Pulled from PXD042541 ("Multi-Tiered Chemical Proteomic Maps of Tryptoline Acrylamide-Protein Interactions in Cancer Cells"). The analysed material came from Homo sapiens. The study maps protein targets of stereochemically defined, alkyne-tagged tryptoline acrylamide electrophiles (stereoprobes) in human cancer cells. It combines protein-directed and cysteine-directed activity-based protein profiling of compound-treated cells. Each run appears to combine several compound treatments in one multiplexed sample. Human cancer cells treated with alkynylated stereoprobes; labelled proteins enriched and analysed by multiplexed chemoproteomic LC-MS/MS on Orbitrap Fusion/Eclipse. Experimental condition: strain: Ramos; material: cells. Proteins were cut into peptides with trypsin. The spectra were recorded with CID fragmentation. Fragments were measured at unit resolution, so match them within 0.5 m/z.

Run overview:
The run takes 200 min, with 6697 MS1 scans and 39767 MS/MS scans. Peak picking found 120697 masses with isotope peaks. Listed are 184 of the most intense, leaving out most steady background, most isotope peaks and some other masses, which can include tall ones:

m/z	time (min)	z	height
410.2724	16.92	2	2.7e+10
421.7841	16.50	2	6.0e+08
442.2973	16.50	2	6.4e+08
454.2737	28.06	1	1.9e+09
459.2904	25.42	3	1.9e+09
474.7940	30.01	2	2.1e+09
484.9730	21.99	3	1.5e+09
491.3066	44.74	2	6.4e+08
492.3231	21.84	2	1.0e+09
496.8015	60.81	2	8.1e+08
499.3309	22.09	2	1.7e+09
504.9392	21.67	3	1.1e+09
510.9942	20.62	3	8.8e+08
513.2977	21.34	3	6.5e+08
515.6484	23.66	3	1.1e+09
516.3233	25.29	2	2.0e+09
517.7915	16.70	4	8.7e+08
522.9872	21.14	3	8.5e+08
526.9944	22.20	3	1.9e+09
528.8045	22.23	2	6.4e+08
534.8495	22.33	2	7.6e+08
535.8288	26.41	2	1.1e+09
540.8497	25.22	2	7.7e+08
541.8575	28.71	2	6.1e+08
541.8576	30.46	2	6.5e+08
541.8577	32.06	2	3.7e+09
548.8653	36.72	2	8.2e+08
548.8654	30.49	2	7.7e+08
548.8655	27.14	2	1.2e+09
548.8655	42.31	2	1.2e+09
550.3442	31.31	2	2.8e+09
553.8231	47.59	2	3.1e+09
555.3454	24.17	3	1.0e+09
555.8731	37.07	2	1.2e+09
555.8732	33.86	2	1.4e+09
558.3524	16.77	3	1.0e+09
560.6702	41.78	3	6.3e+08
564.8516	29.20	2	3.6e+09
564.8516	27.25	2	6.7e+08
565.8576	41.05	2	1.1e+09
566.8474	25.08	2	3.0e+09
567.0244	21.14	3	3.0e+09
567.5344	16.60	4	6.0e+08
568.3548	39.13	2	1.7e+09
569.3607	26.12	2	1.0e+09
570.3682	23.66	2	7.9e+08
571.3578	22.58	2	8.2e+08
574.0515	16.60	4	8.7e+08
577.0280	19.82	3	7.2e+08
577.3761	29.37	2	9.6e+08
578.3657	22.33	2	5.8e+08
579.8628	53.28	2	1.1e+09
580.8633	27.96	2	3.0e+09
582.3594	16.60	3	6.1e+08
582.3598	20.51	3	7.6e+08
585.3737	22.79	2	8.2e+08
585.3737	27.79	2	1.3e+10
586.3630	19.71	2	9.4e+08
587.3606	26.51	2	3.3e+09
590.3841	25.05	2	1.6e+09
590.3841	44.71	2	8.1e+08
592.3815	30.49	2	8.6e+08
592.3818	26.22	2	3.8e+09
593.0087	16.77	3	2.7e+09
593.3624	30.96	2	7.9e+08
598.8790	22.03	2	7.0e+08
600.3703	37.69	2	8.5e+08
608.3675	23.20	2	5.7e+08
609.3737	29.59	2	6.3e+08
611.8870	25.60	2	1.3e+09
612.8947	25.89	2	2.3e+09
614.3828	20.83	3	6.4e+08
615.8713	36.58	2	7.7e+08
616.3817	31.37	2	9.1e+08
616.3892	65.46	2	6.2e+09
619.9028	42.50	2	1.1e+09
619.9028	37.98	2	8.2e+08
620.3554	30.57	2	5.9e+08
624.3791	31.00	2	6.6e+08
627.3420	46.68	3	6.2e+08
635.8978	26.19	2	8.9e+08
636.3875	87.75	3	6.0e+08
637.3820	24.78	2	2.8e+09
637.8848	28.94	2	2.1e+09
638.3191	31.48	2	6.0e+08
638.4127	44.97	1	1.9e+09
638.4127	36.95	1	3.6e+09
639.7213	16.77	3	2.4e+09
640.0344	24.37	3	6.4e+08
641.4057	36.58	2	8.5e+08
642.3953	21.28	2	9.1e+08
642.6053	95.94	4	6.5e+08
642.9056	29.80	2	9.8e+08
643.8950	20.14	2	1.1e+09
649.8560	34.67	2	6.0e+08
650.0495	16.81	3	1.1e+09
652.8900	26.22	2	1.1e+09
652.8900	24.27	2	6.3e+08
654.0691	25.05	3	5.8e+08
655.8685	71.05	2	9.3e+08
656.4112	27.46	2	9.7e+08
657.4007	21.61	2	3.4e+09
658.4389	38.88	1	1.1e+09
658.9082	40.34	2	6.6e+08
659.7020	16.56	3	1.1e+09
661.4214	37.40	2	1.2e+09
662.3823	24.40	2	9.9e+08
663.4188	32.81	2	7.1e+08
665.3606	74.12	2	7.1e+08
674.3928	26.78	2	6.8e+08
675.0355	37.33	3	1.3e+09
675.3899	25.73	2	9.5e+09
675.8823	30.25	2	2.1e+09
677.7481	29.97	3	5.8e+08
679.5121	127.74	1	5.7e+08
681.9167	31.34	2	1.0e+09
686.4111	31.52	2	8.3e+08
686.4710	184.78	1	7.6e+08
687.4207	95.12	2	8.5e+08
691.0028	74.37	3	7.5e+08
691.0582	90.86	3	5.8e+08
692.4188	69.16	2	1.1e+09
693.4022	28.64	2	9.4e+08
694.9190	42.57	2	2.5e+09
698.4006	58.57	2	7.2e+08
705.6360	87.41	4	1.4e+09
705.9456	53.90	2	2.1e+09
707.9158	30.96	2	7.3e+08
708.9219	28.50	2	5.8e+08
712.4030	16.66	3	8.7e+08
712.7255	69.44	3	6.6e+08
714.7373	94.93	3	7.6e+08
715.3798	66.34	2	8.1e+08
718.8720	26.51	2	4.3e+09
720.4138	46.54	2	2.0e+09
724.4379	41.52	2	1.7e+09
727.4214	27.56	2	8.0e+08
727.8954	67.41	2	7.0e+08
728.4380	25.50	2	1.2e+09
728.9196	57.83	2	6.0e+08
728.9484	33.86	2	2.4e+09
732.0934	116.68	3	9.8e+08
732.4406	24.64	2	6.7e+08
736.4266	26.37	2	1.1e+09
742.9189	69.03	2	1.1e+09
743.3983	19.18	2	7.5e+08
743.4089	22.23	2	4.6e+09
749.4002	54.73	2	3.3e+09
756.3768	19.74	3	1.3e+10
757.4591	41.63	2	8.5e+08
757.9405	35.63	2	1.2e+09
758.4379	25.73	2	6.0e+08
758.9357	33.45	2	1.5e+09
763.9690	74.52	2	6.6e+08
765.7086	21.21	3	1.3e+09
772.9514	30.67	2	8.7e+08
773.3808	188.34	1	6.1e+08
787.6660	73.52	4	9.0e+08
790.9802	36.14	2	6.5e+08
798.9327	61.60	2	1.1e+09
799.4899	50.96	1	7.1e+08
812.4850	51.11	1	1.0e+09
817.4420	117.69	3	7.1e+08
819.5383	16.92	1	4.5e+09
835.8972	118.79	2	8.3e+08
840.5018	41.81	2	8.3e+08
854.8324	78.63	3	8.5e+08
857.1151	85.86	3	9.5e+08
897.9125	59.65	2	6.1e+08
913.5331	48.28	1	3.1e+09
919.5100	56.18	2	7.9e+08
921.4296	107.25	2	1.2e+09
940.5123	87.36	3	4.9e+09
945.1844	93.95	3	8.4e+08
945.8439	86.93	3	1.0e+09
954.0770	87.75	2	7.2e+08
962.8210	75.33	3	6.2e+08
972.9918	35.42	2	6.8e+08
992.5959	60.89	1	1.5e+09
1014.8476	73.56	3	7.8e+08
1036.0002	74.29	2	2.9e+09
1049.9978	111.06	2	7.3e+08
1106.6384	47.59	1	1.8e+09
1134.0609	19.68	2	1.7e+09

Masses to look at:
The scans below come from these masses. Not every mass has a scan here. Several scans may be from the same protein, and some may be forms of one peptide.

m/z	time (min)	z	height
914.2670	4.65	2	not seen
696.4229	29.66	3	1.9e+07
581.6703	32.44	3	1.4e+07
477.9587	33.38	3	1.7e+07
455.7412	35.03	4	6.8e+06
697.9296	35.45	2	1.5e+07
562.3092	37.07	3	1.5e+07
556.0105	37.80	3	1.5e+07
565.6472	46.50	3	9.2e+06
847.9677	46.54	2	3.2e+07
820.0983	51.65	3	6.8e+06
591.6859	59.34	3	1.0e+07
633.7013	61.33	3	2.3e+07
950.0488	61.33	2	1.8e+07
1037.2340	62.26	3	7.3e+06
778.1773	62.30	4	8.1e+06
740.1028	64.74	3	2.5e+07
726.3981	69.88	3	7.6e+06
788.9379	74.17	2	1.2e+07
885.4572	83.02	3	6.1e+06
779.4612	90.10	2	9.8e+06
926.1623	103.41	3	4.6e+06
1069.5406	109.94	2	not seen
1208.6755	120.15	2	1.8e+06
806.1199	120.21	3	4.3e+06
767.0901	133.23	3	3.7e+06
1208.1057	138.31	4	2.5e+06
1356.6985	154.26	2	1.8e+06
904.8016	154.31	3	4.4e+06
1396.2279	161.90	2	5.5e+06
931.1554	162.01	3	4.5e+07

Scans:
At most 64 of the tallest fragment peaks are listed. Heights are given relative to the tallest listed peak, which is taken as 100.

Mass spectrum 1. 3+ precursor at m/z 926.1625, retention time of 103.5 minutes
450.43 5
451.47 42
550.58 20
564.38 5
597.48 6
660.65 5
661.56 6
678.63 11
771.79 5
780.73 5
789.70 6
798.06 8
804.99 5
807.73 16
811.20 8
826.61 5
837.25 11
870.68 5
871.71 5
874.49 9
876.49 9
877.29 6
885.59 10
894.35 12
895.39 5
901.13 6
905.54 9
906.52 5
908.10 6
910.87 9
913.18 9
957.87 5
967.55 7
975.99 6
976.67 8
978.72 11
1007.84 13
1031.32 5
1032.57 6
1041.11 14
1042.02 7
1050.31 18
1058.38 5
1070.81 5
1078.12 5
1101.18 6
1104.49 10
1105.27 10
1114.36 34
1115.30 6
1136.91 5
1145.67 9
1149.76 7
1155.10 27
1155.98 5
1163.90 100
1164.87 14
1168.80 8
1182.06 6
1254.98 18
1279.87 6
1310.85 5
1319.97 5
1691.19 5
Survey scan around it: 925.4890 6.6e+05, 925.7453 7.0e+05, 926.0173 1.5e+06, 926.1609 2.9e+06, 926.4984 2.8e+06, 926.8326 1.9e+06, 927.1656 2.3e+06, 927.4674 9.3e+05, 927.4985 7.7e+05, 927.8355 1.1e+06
Proposed peptide: TVEEVLGHFGVNESTGLSLEQVK(+304.21) (good)
Labelled peaks: 1163.90 (b22(2+)), 451.47 (y1), 1114.36 (b21(2+)), 550.58 (y2), 1050.31 (b20(2+)), 807.73 (y4), 1041.11 (b20-18(2+)), 1007.84 (y6), 678.63 (y3), 1105.27 (b21-18(2+)), 885.59 (b17(2+)), 1168.80 (b11), 976.67 (b19-18(2+)), 1279.87 (y21-18(2+)), 661.56 (y3-17), 789.70 (y4-18), 660.65 (y3-18)

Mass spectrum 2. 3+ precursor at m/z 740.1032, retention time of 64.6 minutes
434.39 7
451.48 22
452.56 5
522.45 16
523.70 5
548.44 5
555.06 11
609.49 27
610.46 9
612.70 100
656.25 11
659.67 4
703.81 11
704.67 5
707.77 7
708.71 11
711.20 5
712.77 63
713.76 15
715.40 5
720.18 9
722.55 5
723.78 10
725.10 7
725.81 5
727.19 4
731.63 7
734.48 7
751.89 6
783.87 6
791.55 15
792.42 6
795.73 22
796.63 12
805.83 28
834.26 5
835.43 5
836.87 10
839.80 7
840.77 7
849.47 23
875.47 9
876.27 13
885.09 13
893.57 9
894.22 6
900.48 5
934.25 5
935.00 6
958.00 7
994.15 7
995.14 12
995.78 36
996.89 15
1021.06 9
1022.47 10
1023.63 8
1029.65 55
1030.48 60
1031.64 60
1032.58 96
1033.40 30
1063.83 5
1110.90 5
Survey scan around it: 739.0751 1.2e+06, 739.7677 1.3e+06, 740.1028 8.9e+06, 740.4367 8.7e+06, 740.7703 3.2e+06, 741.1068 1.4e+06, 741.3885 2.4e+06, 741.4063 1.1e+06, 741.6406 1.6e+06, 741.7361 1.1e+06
Proposed peptide: (+304.21)-ELK(+304.21)EDSLWSAK(+304.21) (firm)
Labelled peaks: 612.70 (b5(2+)), 712.77 (b7(2+)), 995.78 (y6), 805.83 (b8(2+)), 609.49 (y3), 849.47 (b9(2+)), 451.48 (y1), 795.73 (y4), 522.45 (y2), 996.89 (y6 isotope), 796.63 (y4 isotope), 555.06 (b4(2+)), 656.25 (b6(2+)), 836.87 (y9(2+)), 610.46 (y3 isotope), 452.56 (y1 isotope), 1110.90 (y7)

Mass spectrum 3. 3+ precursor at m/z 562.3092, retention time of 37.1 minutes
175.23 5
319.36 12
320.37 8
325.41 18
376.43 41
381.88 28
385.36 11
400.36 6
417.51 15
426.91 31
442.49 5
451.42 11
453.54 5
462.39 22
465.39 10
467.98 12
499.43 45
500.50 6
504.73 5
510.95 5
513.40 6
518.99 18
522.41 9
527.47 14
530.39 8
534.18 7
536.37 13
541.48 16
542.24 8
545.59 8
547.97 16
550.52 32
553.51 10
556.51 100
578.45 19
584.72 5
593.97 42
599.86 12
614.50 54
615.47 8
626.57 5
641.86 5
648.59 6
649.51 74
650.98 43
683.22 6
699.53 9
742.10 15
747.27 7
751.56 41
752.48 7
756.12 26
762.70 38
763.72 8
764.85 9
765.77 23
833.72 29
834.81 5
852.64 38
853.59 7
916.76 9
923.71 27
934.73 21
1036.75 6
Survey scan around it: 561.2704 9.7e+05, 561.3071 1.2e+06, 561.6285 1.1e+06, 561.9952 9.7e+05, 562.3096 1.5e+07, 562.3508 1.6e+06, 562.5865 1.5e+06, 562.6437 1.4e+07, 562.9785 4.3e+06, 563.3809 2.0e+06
Proposed peptide: (+304.21)-C(+57.02)LALATHDNPLR (firm)
Labelled peaks: 556.51 (prec-18(3+)), 649.51 (b3), 614.50 (y5), 499.43 (y4), 650.98 (b9(2+)), 593.97 (b8(2+)), 751.56 (y6), 376.43 (y6(2+)), 852.64 (y7), 762.70 (b4), 550.52 (a2), 426.91 (y7(2+)), 833.72 (b5), 381.88 (b4(2+)), 923.71 (y8), 756.12 (b11(2+)), 462.39 (y8(2+)), 934.73 (b6), 578.45 (b2), 518.99 (y9(2+)), 325.41 (b3(2+)), 527.47 (b7-18(2+)), 536.37 (b7(2+)), 467.98 (b6(2+)), 385.36 (y3), 465.39 (b1), 699.53 (b10(2+)), 763.72 (b4 isotope), 545.59 (y10-18(2+)), 615.47 (y5 isotope), 752.48 (y6 isotope), 853.59 (y7 isotope), 500.50 (y4 isotope), 1036.75 (y9), 834.81 (b5 isotope), 175.23 (y1), 453.54 (y8-18(2+))

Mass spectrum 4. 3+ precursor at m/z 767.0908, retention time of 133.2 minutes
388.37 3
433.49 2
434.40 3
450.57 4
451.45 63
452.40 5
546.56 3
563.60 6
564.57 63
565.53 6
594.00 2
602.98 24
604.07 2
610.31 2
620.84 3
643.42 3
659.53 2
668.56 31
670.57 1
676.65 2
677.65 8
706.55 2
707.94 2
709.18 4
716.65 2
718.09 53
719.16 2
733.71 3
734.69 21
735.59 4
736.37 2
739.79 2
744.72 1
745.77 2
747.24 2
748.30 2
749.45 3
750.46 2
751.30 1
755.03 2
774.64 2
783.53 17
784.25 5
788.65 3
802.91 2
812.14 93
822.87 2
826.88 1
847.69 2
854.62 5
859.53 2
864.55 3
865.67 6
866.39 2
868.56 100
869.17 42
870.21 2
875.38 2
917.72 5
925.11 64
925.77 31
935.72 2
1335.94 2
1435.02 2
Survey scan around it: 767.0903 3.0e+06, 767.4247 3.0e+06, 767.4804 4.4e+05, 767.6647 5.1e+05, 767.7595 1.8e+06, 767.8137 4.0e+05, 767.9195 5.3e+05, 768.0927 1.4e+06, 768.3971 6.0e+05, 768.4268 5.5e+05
Proposed peptide: (+304.21)-ESGPLESEAMVMGILK(+304.21) (firm)
Labelled peaks: 868.56 (b14(2+)), 812.14 (b13(2+)), 925.11 (b15(2+)), 564.57 (y2), 451.45 (y1), 718.09 (b11(2+)), 668.56 (b10(2+)), 602.98 (b9(2+)), 734.69 (y4), 783.53 (b12(2+)), 677.65 (y3), 865.67 (y5), 565.53 (y2 isotope), 917.72 (b6), 452.40 (y1 isotope), 735.59 (y4 isotope), 709.18 (b11-18(2+)), 788.65 (b5), 546.56 (y2-18), 859.53 (b14-18(2+)), 774.64 (b12-18(2+)), 594.00 (b9-18(2+))

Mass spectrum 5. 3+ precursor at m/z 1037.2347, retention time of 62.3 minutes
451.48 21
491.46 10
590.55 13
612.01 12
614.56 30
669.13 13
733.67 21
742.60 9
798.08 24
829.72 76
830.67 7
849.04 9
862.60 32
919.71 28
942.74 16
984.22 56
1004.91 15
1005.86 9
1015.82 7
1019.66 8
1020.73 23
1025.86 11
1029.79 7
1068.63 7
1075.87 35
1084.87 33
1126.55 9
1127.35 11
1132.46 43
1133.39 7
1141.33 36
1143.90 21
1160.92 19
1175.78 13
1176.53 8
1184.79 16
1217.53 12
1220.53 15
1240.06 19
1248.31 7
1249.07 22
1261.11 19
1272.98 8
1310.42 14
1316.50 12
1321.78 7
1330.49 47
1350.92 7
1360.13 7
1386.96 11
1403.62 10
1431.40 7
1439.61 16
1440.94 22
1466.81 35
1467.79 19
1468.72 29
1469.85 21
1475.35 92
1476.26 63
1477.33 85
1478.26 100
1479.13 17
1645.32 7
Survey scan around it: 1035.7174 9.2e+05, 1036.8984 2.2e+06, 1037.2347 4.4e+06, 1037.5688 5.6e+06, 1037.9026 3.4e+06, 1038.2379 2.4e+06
Proposed peptide: (+304.21)-SVVSLK(+304.21)NEEENENSISQYK(+304.21) (firm)
Labelled peaks: 829.72 (y4), 984.22 (b12(2+)), 1330.49 (b18(2+)), 1132.46 (b15-18(2+)), 1141.33 (b15(2+)), 1075.87 (b14-18(2+)), 1084.87 (b14(2+)), 862.60 (b10(2+)), 614.56 (y2), 919.71 (b11(2+)), 798.08 (b9(2+)), 1249.07 (b17(2+)), 733.67 (b8(2+)), 451.48 (y1), 1143.90 (y7), 1160.92 (y14(2+)), 1240.06 (b17-18(2+)), 1261.11 (y16(2+)), 1184.79 (b16(2+)), 942.74 (y5), 1310.42 (y17(2+)), 1175.78 (b16-18(2+)), 590.55 (b3), 669.13 (b7(2+)), 612.01 (b6(2+)), 1217.53 (y15(2+)), 1386.96 (y9), 491.46 (b2), 742.60 (y3), 1272.98 (y8), 830.67 (y4 isotope), 1360.13 (y18(2+)), 1029.79 (y6), 1350.92 (y18-18(2+))

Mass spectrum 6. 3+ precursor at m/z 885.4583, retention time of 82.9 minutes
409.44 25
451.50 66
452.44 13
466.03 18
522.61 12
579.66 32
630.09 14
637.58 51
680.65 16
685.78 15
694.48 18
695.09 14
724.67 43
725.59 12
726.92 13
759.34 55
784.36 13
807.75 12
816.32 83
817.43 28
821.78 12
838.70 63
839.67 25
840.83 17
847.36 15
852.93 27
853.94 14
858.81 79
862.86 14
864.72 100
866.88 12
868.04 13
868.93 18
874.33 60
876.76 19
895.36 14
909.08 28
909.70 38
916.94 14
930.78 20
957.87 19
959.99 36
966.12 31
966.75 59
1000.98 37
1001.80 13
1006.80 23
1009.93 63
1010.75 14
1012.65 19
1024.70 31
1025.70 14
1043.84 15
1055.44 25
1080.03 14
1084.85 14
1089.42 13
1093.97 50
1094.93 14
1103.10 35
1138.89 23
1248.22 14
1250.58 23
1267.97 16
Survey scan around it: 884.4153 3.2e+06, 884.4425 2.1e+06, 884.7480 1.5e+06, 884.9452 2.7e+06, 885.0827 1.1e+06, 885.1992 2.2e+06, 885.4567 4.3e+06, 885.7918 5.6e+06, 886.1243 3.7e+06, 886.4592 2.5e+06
Proposed peptide: (+304.21)-M(+15.99)VEHILNTEENWNSWK(+304.21) (firm)
Labelled peaks: 816.32 (b11(2+)), 451.50 (y1), 838.70 (y4), 1009.93 (b14(2+)), 759.34 (b10(2+)), 637.58 (y2), 724.67 (y3), 579.66 (b7(2+)), 1024.70 (y5), 966.12 (b13(2+)), 909.08 (b12(2+)), 409.44 (b4(2+)), 839.67 (y4 isotope), 1006.80 (y5-18), 1138.89 (y6), 930.78 (b5), 694.48 (b9(2+)), 466.03 (b5(2+)), 680.65 (b3), 1267.97 (y7), 1043.84 (b6), 630.09 (b8(2+)), 522.61 (b6(2+)), 725.59 (y3 isotope)

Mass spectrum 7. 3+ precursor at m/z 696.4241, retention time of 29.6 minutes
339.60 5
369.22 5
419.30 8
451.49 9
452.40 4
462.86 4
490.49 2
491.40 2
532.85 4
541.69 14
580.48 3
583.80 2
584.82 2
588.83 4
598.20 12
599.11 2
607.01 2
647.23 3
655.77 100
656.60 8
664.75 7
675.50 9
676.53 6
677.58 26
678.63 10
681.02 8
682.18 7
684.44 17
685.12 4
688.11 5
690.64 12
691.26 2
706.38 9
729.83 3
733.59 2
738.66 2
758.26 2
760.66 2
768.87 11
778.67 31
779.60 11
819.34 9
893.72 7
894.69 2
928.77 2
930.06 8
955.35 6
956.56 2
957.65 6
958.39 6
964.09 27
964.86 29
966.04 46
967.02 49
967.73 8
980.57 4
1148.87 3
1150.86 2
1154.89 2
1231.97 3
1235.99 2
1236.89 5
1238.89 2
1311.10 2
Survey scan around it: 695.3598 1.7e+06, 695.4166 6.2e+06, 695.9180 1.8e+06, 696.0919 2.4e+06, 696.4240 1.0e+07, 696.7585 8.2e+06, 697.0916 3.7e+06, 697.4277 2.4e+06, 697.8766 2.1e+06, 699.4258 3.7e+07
Proposed peptide: (+304.21)-K(+304.21)VSGTLDTPEK(+304.21) (firm)
Labelled peaks: 655.77 (b7(2+)), 778.67 (y4), 677.58 (y3), 541.69 (b5(2+)), 598.20 (b6(2+)), 690.64 (prec-18(3+)), 779.60 (y4 isotope), 678.63 (y3 isotope), 451.49 (y1), 819.34 (b10(2+)), 706.38 (b8(2+)), 893.72 (y5), 452.40 (y1 isotope), 580.48 (y2), 760.66 (y4-18), 894.69 (y5 isotope)

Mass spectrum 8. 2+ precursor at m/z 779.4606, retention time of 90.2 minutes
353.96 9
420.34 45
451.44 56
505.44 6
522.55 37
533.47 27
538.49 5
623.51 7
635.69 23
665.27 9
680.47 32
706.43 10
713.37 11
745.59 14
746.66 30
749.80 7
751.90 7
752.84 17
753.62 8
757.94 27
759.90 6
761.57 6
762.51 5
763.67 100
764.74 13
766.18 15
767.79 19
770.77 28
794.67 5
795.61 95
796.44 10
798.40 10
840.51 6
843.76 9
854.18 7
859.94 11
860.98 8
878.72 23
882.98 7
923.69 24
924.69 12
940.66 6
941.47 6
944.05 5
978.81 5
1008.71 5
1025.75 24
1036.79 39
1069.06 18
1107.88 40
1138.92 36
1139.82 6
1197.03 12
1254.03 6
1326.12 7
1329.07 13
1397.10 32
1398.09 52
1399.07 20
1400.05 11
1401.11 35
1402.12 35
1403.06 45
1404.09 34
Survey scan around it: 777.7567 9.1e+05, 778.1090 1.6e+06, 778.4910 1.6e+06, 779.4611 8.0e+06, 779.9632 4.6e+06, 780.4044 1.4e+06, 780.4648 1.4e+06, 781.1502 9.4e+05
Proposed peptide: (+304.21)-DIFDQLAK(+304.21) (firm)
Labelled peaks: 763.67 (y4), 795.61 (b4), 451.44 (y1), 420.34 (b1), 1107.88 (b7), 1036.79 (b6), 522.55 (y2), 1138.92 (y7), 680.47 (b3), 746.66 (y4-17), 770.77 (prec-18(2+)), 533.47 (b2), 923.69 (b5), 1025.75 (y6), 878.72 (y5), 635.69 (y3), 764.74 (y4 isotope), 924.69 (b5 isotope), 796.44 (b4 isotope), 1139.82 (y7 isotope)

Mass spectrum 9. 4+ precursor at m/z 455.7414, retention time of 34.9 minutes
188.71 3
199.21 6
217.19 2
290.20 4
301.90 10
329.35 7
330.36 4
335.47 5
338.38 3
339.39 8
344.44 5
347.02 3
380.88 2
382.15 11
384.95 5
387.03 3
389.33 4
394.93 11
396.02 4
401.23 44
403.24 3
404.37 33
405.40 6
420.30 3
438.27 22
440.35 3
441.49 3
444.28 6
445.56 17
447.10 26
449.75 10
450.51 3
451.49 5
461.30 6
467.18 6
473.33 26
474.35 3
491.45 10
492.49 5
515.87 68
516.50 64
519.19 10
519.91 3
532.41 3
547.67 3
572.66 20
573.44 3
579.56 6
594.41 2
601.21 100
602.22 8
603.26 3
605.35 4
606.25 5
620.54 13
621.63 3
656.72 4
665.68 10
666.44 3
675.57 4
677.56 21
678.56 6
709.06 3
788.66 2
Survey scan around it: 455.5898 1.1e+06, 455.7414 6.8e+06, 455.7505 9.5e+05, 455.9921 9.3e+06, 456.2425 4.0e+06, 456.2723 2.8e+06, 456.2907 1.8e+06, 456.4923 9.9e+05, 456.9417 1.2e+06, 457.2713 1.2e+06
Proposed peptide: (+304.21)-VSEGIDFVHHYGR (firm)
Labelled peaks: 601.21 (y10(2+)), 515.87 (y8(2+)), 401.23 (y10(3+)), 404.37 (b1), 473.33 (b2-18 or y12(3+)), 677.56 (b4), 572.66 (y9(2+)), 620.54 (b3), 382.15 (y9(3+)), 665.68 (y11(2+)), 491.45 (b2), 339.39 (b4(2+)), 678.56 (b4 isotope), 405.40 (b1 isotope), 532.41 (y4), 709.06 (y12(2+)), 621.63 (b3 isotope)

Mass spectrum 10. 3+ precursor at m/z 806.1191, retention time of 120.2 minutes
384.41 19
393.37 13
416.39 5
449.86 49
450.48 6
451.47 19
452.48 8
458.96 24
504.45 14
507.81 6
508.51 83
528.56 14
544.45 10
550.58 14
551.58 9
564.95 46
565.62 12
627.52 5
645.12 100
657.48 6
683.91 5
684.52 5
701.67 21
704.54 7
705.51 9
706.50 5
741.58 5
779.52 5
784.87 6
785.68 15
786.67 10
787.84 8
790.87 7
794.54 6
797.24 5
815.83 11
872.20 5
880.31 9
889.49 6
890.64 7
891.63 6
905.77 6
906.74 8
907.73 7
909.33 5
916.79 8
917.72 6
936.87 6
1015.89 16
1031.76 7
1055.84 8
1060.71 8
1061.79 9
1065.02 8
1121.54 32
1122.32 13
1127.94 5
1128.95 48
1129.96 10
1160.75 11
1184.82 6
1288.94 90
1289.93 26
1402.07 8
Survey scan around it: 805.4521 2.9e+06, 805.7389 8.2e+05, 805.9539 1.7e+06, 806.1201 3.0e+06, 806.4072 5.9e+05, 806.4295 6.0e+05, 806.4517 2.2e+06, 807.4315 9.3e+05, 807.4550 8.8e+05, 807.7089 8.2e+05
Proposed peptide: (+304.21)-AQPTTLVLPPQYVDDVISR (good)
Labelled peaks: 645.12 (y11(2+)), 1288.94 (y11), 508.51 (b7(2+)), 1128.95 (b8), 1121.54 (b18(2+)), 1289.93 (y11 isotope), 458.96 (b6(2+)), 701.67 (y12(2+)), 1015.89 (b7), 785.68 (b5-18 or y7-18), 504.45 (b2), 1129.96 (b8 isotope), 916.79 (b6), 1402.07 (y12), 704.54 (y6), 905.77 (b14-18(2+)), 917.72 (b6 isotope), 684.52 (b4-18)

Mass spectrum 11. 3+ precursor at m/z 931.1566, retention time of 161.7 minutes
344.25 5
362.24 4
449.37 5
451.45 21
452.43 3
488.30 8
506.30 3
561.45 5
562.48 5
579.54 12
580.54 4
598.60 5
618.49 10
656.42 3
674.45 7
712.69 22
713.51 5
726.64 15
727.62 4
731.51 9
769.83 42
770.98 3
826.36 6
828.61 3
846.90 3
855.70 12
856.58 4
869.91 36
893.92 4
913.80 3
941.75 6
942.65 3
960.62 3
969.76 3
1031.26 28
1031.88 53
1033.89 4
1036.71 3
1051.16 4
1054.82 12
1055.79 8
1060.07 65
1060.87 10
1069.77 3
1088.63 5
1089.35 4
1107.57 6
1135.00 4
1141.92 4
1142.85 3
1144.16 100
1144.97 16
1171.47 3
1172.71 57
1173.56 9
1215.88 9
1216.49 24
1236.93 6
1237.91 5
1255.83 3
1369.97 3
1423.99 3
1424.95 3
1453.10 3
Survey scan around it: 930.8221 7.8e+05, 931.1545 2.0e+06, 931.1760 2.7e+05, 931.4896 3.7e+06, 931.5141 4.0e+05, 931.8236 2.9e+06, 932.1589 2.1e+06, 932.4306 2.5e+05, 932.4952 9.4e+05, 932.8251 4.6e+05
Proposed peptide: (+42.01)-ATFSGPAGPILSLNPQEDVEFQK(+304.21) (firm)
Labelled peaks: 1060.07 (y16(2+)), 769.83 (y10(2+)), 869.91 (y12(2+)), 1031.26 (y15(2+)), 712.69 (y9(2+)), 451.45 (y1), 726.64 (y3), 855.70 (y4), 579.54 (y2), 1054.82 (b11), 731.51 (b8), 1215.88 (y20(2+)), 1055.79 (b11 isotope), 488.30 (b5-18), 674.45 (b7), 941.75 (b10), 344.25 (b3-18), 449.37 (b4), 727.62 (y3 isotope), 362.24 (b3), 856.58 (y4 isotope), 580.54 (y2 isotope), 942.65 (b10 isotope), 656.42 (b7-18), 1423.99 (y9), 1036.71 (b11-18), 1069.77 (y6), 1424.95 (y9 isotope), 506.30 (b5), 828.61 (b9), 452.43 (y1 isotope)

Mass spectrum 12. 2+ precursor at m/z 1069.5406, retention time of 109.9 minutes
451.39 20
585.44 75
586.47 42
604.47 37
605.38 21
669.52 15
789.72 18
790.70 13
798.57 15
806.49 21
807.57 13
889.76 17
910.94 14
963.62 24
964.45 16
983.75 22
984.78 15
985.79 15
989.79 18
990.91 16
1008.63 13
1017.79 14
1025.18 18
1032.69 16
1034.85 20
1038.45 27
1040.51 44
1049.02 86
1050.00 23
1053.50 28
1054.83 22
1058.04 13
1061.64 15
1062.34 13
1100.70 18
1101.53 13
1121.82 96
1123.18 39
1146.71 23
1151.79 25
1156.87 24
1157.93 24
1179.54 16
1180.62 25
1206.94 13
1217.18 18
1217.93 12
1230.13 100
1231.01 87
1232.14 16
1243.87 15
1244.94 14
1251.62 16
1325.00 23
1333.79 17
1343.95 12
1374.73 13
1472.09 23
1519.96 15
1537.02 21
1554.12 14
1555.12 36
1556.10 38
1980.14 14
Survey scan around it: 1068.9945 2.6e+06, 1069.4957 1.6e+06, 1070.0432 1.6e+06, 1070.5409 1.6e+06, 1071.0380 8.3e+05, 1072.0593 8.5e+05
Proposed peptide: (+304.21)-WISDYADSVPDPEALR (speculative)
Labelled peaks: 585.44 (y5), 1040.51 (b6), 604.47 (b2), 983.75 (y9), 806.49 (b4), 984.78 (y9 isotope), 807.57 (b4 isotope)

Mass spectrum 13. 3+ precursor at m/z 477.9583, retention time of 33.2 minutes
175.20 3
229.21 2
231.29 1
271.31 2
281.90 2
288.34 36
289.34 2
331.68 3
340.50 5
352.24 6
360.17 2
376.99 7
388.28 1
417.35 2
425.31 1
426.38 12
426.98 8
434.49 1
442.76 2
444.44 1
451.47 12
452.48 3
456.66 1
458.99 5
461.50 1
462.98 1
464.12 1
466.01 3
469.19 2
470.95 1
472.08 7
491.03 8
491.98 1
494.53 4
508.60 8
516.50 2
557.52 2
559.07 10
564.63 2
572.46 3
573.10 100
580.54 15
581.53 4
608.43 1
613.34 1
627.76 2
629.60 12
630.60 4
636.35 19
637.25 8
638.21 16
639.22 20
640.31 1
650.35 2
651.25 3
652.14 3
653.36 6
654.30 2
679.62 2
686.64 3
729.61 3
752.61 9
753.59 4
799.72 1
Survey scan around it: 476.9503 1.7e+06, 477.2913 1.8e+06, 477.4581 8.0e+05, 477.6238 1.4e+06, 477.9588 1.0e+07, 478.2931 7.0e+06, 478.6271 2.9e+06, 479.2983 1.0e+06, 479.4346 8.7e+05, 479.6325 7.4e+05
Proposed peptide: (+304.21)-RIEVNVELR (good)
Labelled peaks: 573.10 (b7(2+)), 288.34 (y2), 629.60 (b8(2+)), 508.60 (b6(2+)), 352.24 (b3(2+)), 458.99 (b5(2+)), 175.20 (y1), 729.61 (y6)

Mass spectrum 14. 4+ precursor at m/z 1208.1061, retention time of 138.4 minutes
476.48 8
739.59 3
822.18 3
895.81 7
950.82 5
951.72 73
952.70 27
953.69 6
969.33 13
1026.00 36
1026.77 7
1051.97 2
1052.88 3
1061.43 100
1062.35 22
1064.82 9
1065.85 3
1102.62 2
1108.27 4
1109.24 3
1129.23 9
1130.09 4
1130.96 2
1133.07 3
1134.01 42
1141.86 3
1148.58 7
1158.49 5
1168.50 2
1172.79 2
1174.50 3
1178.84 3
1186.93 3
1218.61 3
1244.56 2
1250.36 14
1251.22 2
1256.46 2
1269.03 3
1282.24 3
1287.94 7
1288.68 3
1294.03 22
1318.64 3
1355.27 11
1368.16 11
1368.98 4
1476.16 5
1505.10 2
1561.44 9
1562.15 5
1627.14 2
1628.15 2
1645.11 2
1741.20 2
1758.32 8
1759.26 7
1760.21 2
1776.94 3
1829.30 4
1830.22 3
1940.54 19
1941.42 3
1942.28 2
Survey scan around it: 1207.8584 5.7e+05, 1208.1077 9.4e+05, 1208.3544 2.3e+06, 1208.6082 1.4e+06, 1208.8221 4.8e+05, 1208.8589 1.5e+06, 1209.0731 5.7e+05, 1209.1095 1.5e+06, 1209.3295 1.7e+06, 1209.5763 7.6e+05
Proposed peptide: (+304.21)-LITEENEEEHN(+0.98)FFLAPGTC(+57.02)VVDTGITNSQTLIPDC(+57.02)QK(+304.21) (tentative); or (+304.21)-LITEEN(+0.98)EEEHNFFLAPGTC(+57.02)VVDTGITNSQTLIPDC(+57.02)QK(+304.21) (speculative)
The fragments leave the site open.
Labelled peaks (top candidate): 1061.43 (b15(2+)), 951.72 (y5), 1134.01 (b7), 1026.00 (b14(2+)), 952.70 (y5 isotope), 1368.16 (b21(2+)), 1064.82 (y6), 1561.44 (b25(2+)), 476.48 (y5(2+)), 1065.85 (y6 isotope), 739.59 (y3), 1505.10 (b24(2+))

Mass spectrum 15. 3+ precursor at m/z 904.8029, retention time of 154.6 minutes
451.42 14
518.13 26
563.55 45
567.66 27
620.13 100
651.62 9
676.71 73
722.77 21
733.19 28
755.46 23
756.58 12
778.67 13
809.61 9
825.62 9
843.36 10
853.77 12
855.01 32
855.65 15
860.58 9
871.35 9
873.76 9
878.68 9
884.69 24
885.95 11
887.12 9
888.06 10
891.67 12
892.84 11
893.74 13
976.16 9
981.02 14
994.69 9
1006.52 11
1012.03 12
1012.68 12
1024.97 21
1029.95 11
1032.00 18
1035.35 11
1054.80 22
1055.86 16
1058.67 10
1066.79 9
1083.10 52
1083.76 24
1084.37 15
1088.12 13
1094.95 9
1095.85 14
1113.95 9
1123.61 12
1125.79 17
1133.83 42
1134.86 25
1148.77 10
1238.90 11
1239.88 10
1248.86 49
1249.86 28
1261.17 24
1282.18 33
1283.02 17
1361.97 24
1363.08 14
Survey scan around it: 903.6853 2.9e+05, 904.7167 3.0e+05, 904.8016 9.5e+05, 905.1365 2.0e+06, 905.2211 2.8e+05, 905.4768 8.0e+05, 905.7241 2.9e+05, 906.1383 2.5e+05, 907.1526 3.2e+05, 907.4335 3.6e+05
Proposed peptide: (+304.21)-ATDYPC(+57.02)LLILDPQNEFETLR (good)
Labelled peaks: 620.13 (b8(2+)), 676.71 (b9(2+)), 1248.86 (y10), 563.55 (b7(2+)), 1133.83 (y9), 1249.86 (y10 isotope), 733.19 (b10(2+)), 567.66 (y9(2+)), 1134.86 (y9 isotope), 1361.97 (y11), 755.46 (b4), 1024.97 (b15(2+)), 1125.79 (b7), 1363.08 (y11 isotope), 891.67 (y7-17), 1012.68 (b6), 756.58 (b4 isotope), 1238.90 (b8), 1239.88 (b8 isotope), 994.69 (b6-18)

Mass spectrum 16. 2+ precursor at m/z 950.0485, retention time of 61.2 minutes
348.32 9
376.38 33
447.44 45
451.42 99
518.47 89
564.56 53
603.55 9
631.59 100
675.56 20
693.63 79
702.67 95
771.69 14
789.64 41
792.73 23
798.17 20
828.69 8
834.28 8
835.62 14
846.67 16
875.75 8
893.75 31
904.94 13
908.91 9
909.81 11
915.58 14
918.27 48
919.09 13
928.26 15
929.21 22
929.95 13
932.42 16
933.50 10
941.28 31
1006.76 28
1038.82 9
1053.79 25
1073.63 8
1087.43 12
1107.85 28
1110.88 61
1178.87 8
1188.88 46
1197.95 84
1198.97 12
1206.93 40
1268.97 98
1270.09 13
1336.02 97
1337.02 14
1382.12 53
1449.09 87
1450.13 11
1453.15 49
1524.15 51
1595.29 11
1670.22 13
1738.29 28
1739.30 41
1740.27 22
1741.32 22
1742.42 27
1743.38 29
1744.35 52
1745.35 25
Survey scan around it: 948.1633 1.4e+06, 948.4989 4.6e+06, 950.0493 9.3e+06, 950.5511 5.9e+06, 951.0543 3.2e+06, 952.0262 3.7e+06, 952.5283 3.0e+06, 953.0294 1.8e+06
Proposed peptide: (+304.21)-AAALASGC(+57.02)TVEIK(+304.21) (firm)
Labelled peaks: 631.59 (b4), 451.42 (y1), 1268.97 (y9), 1336.02 (b11), 702.67 (b5), 518.47 (b3), 1449.09 (b12), 1197.95 (y8), 693.63 (y3), 1110.88 (y7), 1382.12 (y10), 564.56 (y2), 1524.15 (y12), 1453.15 (y11), 1188.88 (b10-18), 447.44 (b2), 789.64 (b6), 1206.93 (b10), 376.38 (b1), 941.28 (prec-18(2+)), 893.75 (y5), 1006.76 (b8), 1107.85 (b9), 1053.79 (y6), 792.73 (y4), 675.56 (y3-18), 846.67 (b7), 771.69 (b6-18), 1337.02 (b11 isotope), 1270.09 (y9 isotope), 1198.97 (y8 isotope), 1450.13 (b12 isotope), 348.32 (a1), 603.55 (a4), 1178.87 (a10), 828.69 (b7-18), 875.75 (y5-18)

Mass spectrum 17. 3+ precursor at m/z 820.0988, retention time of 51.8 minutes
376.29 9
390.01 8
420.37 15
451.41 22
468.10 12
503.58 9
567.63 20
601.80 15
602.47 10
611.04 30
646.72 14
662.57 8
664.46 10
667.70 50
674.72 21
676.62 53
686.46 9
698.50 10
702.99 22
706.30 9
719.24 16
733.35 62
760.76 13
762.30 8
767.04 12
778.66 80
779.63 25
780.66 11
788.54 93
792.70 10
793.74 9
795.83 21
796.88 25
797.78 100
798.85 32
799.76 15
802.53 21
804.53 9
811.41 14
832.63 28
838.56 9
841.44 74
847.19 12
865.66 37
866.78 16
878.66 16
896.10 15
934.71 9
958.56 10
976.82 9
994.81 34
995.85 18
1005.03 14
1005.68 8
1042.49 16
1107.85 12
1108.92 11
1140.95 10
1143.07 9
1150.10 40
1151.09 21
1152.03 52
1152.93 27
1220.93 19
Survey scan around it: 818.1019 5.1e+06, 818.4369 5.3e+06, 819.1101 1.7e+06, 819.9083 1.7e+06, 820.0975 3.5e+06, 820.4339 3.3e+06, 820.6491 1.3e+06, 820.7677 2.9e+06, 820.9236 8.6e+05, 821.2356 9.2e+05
Proposed peptide: (+304.21)-LSYEHAQSMIESPTEK(+304.21) (firm)
Labelled peaks: 797.78 (b11(2+) or b4), 778.66 (y4), 733.35 (b10(2+)), 676.62 (b9(2+)), 667.70 (b9-18(2+)), 865.66 (y5), 994.81 (y6), 611.04 (b8(2+)), 451.41 (y1), 567.63 (b7(2+)), 995.85 (y6 isotope), 866.78 (y5 isotope), 896.10 (y13(2+)), 1107.85 (y7), 468.10 (b5(2+)), 976.82 (y6-18), 503.58 (b6(2+)), 934.71 (b5), 1005.68 (b6), 390.01 (y4(2+))

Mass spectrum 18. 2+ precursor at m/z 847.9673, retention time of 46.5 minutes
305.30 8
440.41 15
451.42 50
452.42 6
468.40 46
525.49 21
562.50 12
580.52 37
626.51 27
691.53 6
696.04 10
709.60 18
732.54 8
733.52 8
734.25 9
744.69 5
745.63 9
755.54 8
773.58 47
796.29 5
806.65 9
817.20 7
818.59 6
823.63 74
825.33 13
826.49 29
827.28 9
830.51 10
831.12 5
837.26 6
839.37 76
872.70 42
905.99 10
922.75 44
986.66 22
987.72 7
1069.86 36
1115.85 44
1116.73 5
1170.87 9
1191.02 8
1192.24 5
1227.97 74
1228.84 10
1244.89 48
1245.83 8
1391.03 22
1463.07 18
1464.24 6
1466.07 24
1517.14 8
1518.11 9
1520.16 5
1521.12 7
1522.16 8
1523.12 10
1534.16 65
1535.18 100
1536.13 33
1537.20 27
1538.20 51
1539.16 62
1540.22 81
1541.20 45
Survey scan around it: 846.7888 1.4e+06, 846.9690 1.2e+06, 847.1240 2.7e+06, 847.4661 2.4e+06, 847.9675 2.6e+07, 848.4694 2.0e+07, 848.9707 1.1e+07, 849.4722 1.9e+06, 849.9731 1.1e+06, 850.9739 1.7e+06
Proposed peptide: (+304.21)-YGTFVNEEK(+304.21) (firm)
Labelled peaks: 839.37 (prec-18(2+)), 823.63 (y4), 1227.97 (y8), 451.42 (y1), 1244.89 (b8), 773.58 (b4), 468.40 (b1), 1115.85 (b7), 922.75 (y5), 872.70 (b5), 580.52 (y2), 1069.86 (y6), 626.51 (b3), 986.66 (b6), 525.49 (b2), 709.60 (y3), 440.41 (a1), 562.50 (y2-18), 1228.84 (y8 isotope), 806.65 (y4-17), 1170.87 (y7), 745.63 (a4), 755.54 (b4-18), 1245.83 (b8 isotope), 987.72 (b6 isotope), 691.53 (y3-18), 452.42 (y1 isotope), 1116.73 (b7 isotope)

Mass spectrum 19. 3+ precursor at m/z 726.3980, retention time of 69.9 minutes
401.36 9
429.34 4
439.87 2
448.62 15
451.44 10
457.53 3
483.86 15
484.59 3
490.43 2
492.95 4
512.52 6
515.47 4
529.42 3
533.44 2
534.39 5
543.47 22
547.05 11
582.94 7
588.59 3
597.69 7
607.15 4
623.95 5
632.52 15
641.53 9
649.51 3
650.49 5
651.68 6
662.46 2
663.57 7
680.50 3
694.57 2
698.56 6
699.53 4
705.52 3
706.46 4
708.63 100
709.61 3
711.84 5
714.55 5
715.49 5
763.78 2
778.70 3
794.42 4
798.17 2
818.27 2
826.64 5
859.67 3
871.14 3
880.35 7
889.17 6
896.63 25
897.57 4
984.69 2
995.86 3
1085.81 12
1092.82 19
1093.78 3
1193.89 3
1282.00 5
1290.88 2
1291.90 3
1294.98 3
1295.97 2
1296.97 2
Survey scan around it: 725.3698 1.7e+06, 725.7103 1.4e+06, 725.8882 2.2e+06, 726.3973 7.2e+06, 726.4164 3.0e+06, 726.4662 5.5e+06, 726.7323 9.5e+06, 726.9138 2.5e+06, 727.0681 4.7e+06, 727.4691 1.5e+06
Proposed peptide: (+304.21)-STAVYSATPVPTPSLPER (firm)
Labelled peaks: 896.63 (y8), 543.47 (b8(2+)), 1092.82 (y10), 632.52 (b10-18(2+)), 1085.81 (b8), 547.05 (y10(2+)), 641.53 (b10(2+)), 401.36 (y3), 663.57 (b4), 698.56 (y6), 889.17 (b15(2+)), 826.64 (b5), 1282.00 (b10), 897.57 (y8 isotope), 1093.78 (y10 isotope), 680.50 (y6-18), 1193.89 (y11), 984.69 (b7)

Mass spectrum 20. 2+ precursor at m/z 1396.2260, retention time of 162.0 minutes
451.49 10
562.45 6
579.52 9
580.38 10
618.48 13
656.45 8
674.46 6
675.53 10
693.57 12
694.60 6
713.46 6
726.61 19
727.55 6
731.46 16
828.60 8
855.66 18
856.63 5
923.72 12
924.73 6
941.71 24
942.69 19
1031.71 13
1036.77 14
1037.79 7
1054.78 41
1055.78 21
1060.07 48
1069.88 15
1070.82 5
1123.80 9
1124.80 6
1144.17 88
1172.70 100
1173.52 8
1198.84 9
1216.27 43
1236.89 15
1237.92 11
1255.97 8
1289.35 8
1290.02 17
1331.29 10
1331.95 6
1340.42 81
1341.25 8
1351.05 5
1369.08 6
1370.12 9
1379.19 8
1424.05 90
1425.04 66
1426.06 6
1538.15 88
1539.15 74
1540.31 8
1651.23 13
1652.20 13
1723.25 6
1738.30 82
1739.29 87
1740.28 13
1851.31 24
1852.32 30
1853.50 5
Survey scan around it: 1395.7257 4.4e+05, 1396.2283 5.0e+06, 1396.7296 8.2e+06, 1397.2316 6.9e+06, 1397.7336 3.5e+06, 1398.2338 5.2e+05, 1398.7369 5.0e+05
Same neutral mass as scan 11, in a different charge state and at about the same time. Shared peaks include that scan's b11, y1, y2, y3, y4, y6, y9 and y16(2+).
Proposed peptide: (+42.01)-ATFSGPAGPILSLNPQEDVEFQK(+304.21) (firm)
Labelled peaks: 1424.05 (y9), 1538.15 (y10), 1739.29 (y12 isotope), 1738.30 (y12), 1539.15 (y10 isotope), 1425.04 (y9 isotope), 1060.07 (y16(2+)), 1054.78 (b11), 1852.32 (y13 isotope), 941.71 (b10), 1851.31 (y13), 1055.78 (b11 isotope), 726.61 (y3), 855.66 (y4), 731.46 (b8), 1236.89 (b13-18), 1069.88 (y6), 1036.77 (b11-18), 1652.20 (y11 isotope), 1651.23 (y11), 923.72 (b10-18), 1237.92 (b13-18 isotope), 451.49 (y1), 1123.80 (b12-18), 1198.84 (y7), 579.52 (y2), 1289.35 (y21(2+)), 656.45 (b7-18), 828.60 (b9), 1037.79 (b11-18 isotope), 1124.80 (b12-18 isotope), 924.73 (b10-18 isotope), 713.46 (b8-18), 674.46 (b7), 1723.25 (b17), 727.55 (y3 isotope), 562.45 (y2-17), 1369.08 (b14), 1351.05 (b14-18), 1070.82 (y6 isotope), 856.63 (y4 isotope)

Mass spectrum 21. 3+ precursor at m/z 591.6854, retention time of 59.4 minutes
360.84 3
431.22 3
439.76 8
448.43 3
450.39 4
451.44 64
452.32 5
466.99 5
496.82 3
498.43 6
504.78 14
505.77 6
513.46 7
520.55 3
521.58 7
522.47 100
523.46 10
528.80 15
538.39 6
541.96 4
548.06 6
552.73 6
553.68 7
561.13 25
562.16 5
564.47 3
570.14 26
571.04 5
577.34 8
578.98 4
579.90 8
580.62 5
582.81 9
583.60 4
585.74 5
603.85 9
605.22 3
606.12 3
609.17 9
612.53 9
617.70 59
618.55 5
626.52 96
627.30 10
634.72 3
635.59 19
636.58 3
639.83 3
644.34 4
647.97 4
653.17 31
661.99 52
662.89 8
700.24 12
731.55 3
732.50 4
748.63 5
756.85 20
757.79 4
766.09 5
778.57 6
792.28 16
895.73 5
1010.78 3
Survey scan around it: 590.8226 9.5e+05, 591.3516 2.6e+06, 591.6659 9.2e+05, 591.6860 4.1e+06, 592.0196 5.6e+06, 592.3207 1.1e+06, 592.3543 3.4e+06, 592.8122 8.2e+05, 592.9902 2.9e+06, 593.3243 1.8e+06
Compared with scan 8, the neutral mass is about 215.13 Da heavier. Recurring here: scan 8's y1, y2 and y3. Moved by the same mass: that scan's b2 to 748.63 (b4 here), b3 to 895.73 (b5 here), b4 to 1010.78 (b6 here).
Proposed peptide: SK(+304.21)DIFDQLAK(+304.21) (firm)
Labelled peaks: 522.47 (y2), 626.52 (b8(2+)), 451.44 (y1), 617.70 (b8-18(2+) or y3-18), 661.99 (b9(2+)), 653.17 (b9-18(2+)), 570.14 (y7(2+) or b7(2+)), 561.13 (b7-18(2+) or y7-18(2+)), 635.59 (y3), 523.46 (y2 isotope), 513.46 (y6(2+)), 748.63 (b4), 452.32 (y1 isotope), 895.73 (b5), 731.55 (b4-17), 636.58 (y3 isotope), 448.43 (b5(2+)), 1010.78 (b6), 520.55 (b2)

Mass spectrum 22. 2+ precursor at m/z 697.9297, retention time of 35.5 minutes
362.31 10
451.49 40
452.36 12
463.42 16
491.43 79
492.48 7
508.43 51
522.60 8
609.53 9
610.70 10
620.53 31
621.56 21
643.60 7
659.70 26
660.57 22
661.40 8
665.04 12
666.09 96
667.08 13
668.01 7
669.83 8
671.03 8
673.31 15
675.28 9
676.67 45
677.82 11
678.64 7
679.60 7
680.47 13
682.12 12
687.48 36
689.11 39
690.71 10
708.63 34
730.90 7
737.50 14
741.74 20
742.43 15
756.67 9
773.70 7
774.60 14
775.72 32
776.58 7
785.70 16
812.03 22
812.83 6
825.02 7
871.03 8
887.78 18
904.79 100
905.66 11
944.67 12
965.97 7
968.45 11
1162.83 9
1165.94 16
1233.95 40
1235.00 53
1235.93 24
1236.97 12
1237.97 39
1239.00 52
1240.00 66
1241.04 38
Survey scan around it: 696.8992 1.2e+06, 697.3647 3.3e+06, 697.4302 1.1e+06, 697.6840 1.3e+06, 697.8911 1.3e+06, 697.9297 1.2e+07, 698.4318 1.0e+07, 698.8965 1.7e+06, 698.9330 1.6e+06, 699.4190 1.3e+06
Proposed peptide: (+304.21)-GEPVSLGK(+304.21) (firm)
Labelled peaks: 904.79 (y6), 491.43 (b2), 508.43 (y2), 451.49 (y1), 689.11 (prec-18(2+)), 687.48 (b4), 708.63 (y4), 621.56 (y3), 887.78 (b6 or y6-17), 463.42 (a2), 774.60 (b5), 944.67 (b7), 452.36 (y1 isotope), 905.66 (y6 isotope), 362.31 (b1), 492.48 (b2 isotope)

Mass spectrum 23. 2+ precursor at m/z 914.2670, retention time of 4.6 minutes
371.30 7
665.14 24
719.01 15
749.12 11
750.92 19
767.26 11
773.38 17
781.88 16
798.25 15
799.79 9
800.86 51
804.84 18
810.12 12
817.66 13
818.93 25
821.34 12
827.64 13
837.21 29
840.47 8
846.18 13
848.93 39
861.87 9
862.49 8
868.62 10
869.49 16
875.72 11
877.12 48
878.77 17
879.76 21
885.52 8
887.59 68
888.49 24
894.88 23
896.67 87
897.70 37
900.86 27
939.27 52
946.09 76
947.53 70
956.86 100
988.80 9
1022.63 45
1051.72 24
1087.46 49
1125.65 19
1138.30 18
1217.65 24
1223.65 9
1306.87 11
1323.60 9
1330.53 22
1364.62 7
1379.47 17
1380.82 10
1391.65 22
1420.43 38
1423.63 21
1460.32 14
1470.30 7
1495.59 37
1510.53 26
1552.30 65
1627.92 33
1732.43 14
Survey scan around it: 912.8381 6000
Proposed peptide: unidentified

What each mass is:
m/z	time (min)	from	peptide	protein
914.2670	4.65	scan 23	no label	-
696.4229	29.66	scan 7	(+304.21)-K(+304.21)VSGTLDTPEK(+304.21)	NIFK
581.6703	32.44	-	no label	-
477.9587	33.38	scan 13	(+304.21)-RIEVNVELR	KPNA2
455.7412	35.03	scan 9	(+304.21)-VSEGIDFVHHYGR	ERCC2
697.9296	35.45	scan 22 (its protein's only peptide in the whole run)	(+304.21)-GEPVSLGK(+304.21)	GPRIN1 (rests on one peptide)
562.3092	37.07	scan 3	(+304.21)-C(+57.02)LALATHDNPLR	ATP2A2
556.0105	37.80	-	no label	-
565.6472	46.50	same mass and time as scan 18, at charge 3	(+304.21)-YGTFVNEEK(+304.21)	NBN
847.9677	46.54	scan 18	(+304.21)-YGTFVNEEK(+304.21)	NBN
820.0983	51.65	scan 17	(+304.21)-LSYEHAQSMIESPTEK(+304.21)	DIS3L2
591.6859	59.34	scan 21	SK(+304.21)DIFDQLAK(+304.21)	MCM3
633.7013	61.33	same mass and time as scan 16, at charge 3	(+304.21)-AAALASGC(+57.02)TVEIK(+304.21)	PM20D2
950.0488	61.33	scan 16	(+304.21)-AAALASGC(+57.02)TVEIK(+304.21)	PM20D2
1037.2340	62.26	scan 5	(+304.21)-SVVSLK(+304.21)NEEENENSISQYK(+304.21)	MRPS35
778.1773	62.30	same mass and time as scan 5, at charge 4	(+304.21)-SVVSLK(+304.21)NEEENENSISQYK(+304.21)	MRPS35
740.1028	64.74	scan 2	(+304.21)-ELK(+304.21)EDSLWSAK(+304.21)	NBN
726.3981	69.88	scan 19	(+304.21)-STAVYSATPVPTPSLPER	MRPS35
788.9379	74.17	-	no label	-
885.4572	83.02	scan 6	(+304.21)-M(+15.99)VEHILNTEENWNSWK(+304.21)	THOC1
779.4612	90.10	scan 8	(+304.21)-DIFDQLAK(+304.21)	MCM3
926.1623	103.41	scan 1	TVEEVLGHFGVNESTGLSLEQVK(+304.21)	ATP2A2
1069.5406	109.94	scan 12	(+304.21)-WISDYADSVPDPEALR (only a guess)	RRP7A, if the peptide is right
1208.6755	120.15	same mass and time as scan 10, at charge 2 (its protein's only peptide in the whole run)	(+304.21)-AQPTTLVLPPQYVDDVISR	MED27 (rests on one peptide)
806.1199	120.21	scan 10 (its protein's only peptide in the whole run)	(+304.21)-AQPTTLVLPPQYVDDVISR	MED27 (rests on one peptide)
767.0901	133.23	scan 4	(+304.21)-ESGPLESEAMVMGILK(+304.21)	DIS3L2
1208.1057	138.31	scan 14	(+304.21)-LITEENEEEHN(+0.98)FFLAPGTC(+57.02)VVDTGITNSQTLIPDC(+57.02)QK(+304.21) (only a guess)	NBN, if the peptide is right
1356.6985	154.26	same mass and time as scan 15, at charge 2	(+304.21)-ATDYPC(+57.02)LLILDPQNEFETLR	TBC1D13
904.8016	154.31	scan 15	(+304.21)-ATDYPC(+57.02)LLILDPQNEFETLR	TBC1D13
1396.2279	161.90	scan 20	(+42.01)-ATFSGPAGPILSLNPQEDVEFQK(+304.21)	NIFK
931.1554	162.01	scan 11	(+42.01)-ATFSGPAGPILSLNPQEDVEFQK(+304.21)	NIFK

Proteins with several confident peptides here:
- Scans 1 and 3: 2 peptides of Sarcoplasmic/endoplasmic reticulum calcium ATPase 2 (ATP2A2, P16615). These scans cover residues 8-30 and 560-571 of its 1042 residues.
- Scans 2 and 18: 2 peptides of Nibrin (NBN, O60934). These scans cover residues 74-82 and 625-635 of its 754 residues. Scan 14 may belong here too.
- Scans 4 and 17: 2 peptides of DIS3-like exonuclease 2 (DIS3L2, Q8IYB7). These scans cover residues 492-507 and 764-779 of its 885 residues.
- Scans 5 and 19: 2 peptides of Small ribosomal subunit protein mS35 (MRPS35, P82673). These scans cover residues 23-40 and 295-313 of its 323 residues.
- Scans 7, 11 and 20: 2 peptides of MKI67 FHA domain-interacting nucleolar phosphoprotein (NIFK, Q9BYG3). These scans cover residues 2-24 and 216-226 of its 293 residues.
- Scans 8 and 21: 2 peptides of DNA replication licensing factor MCM3 (MCM3, P25205). These scans cover residues 292-301 of its 808 residues.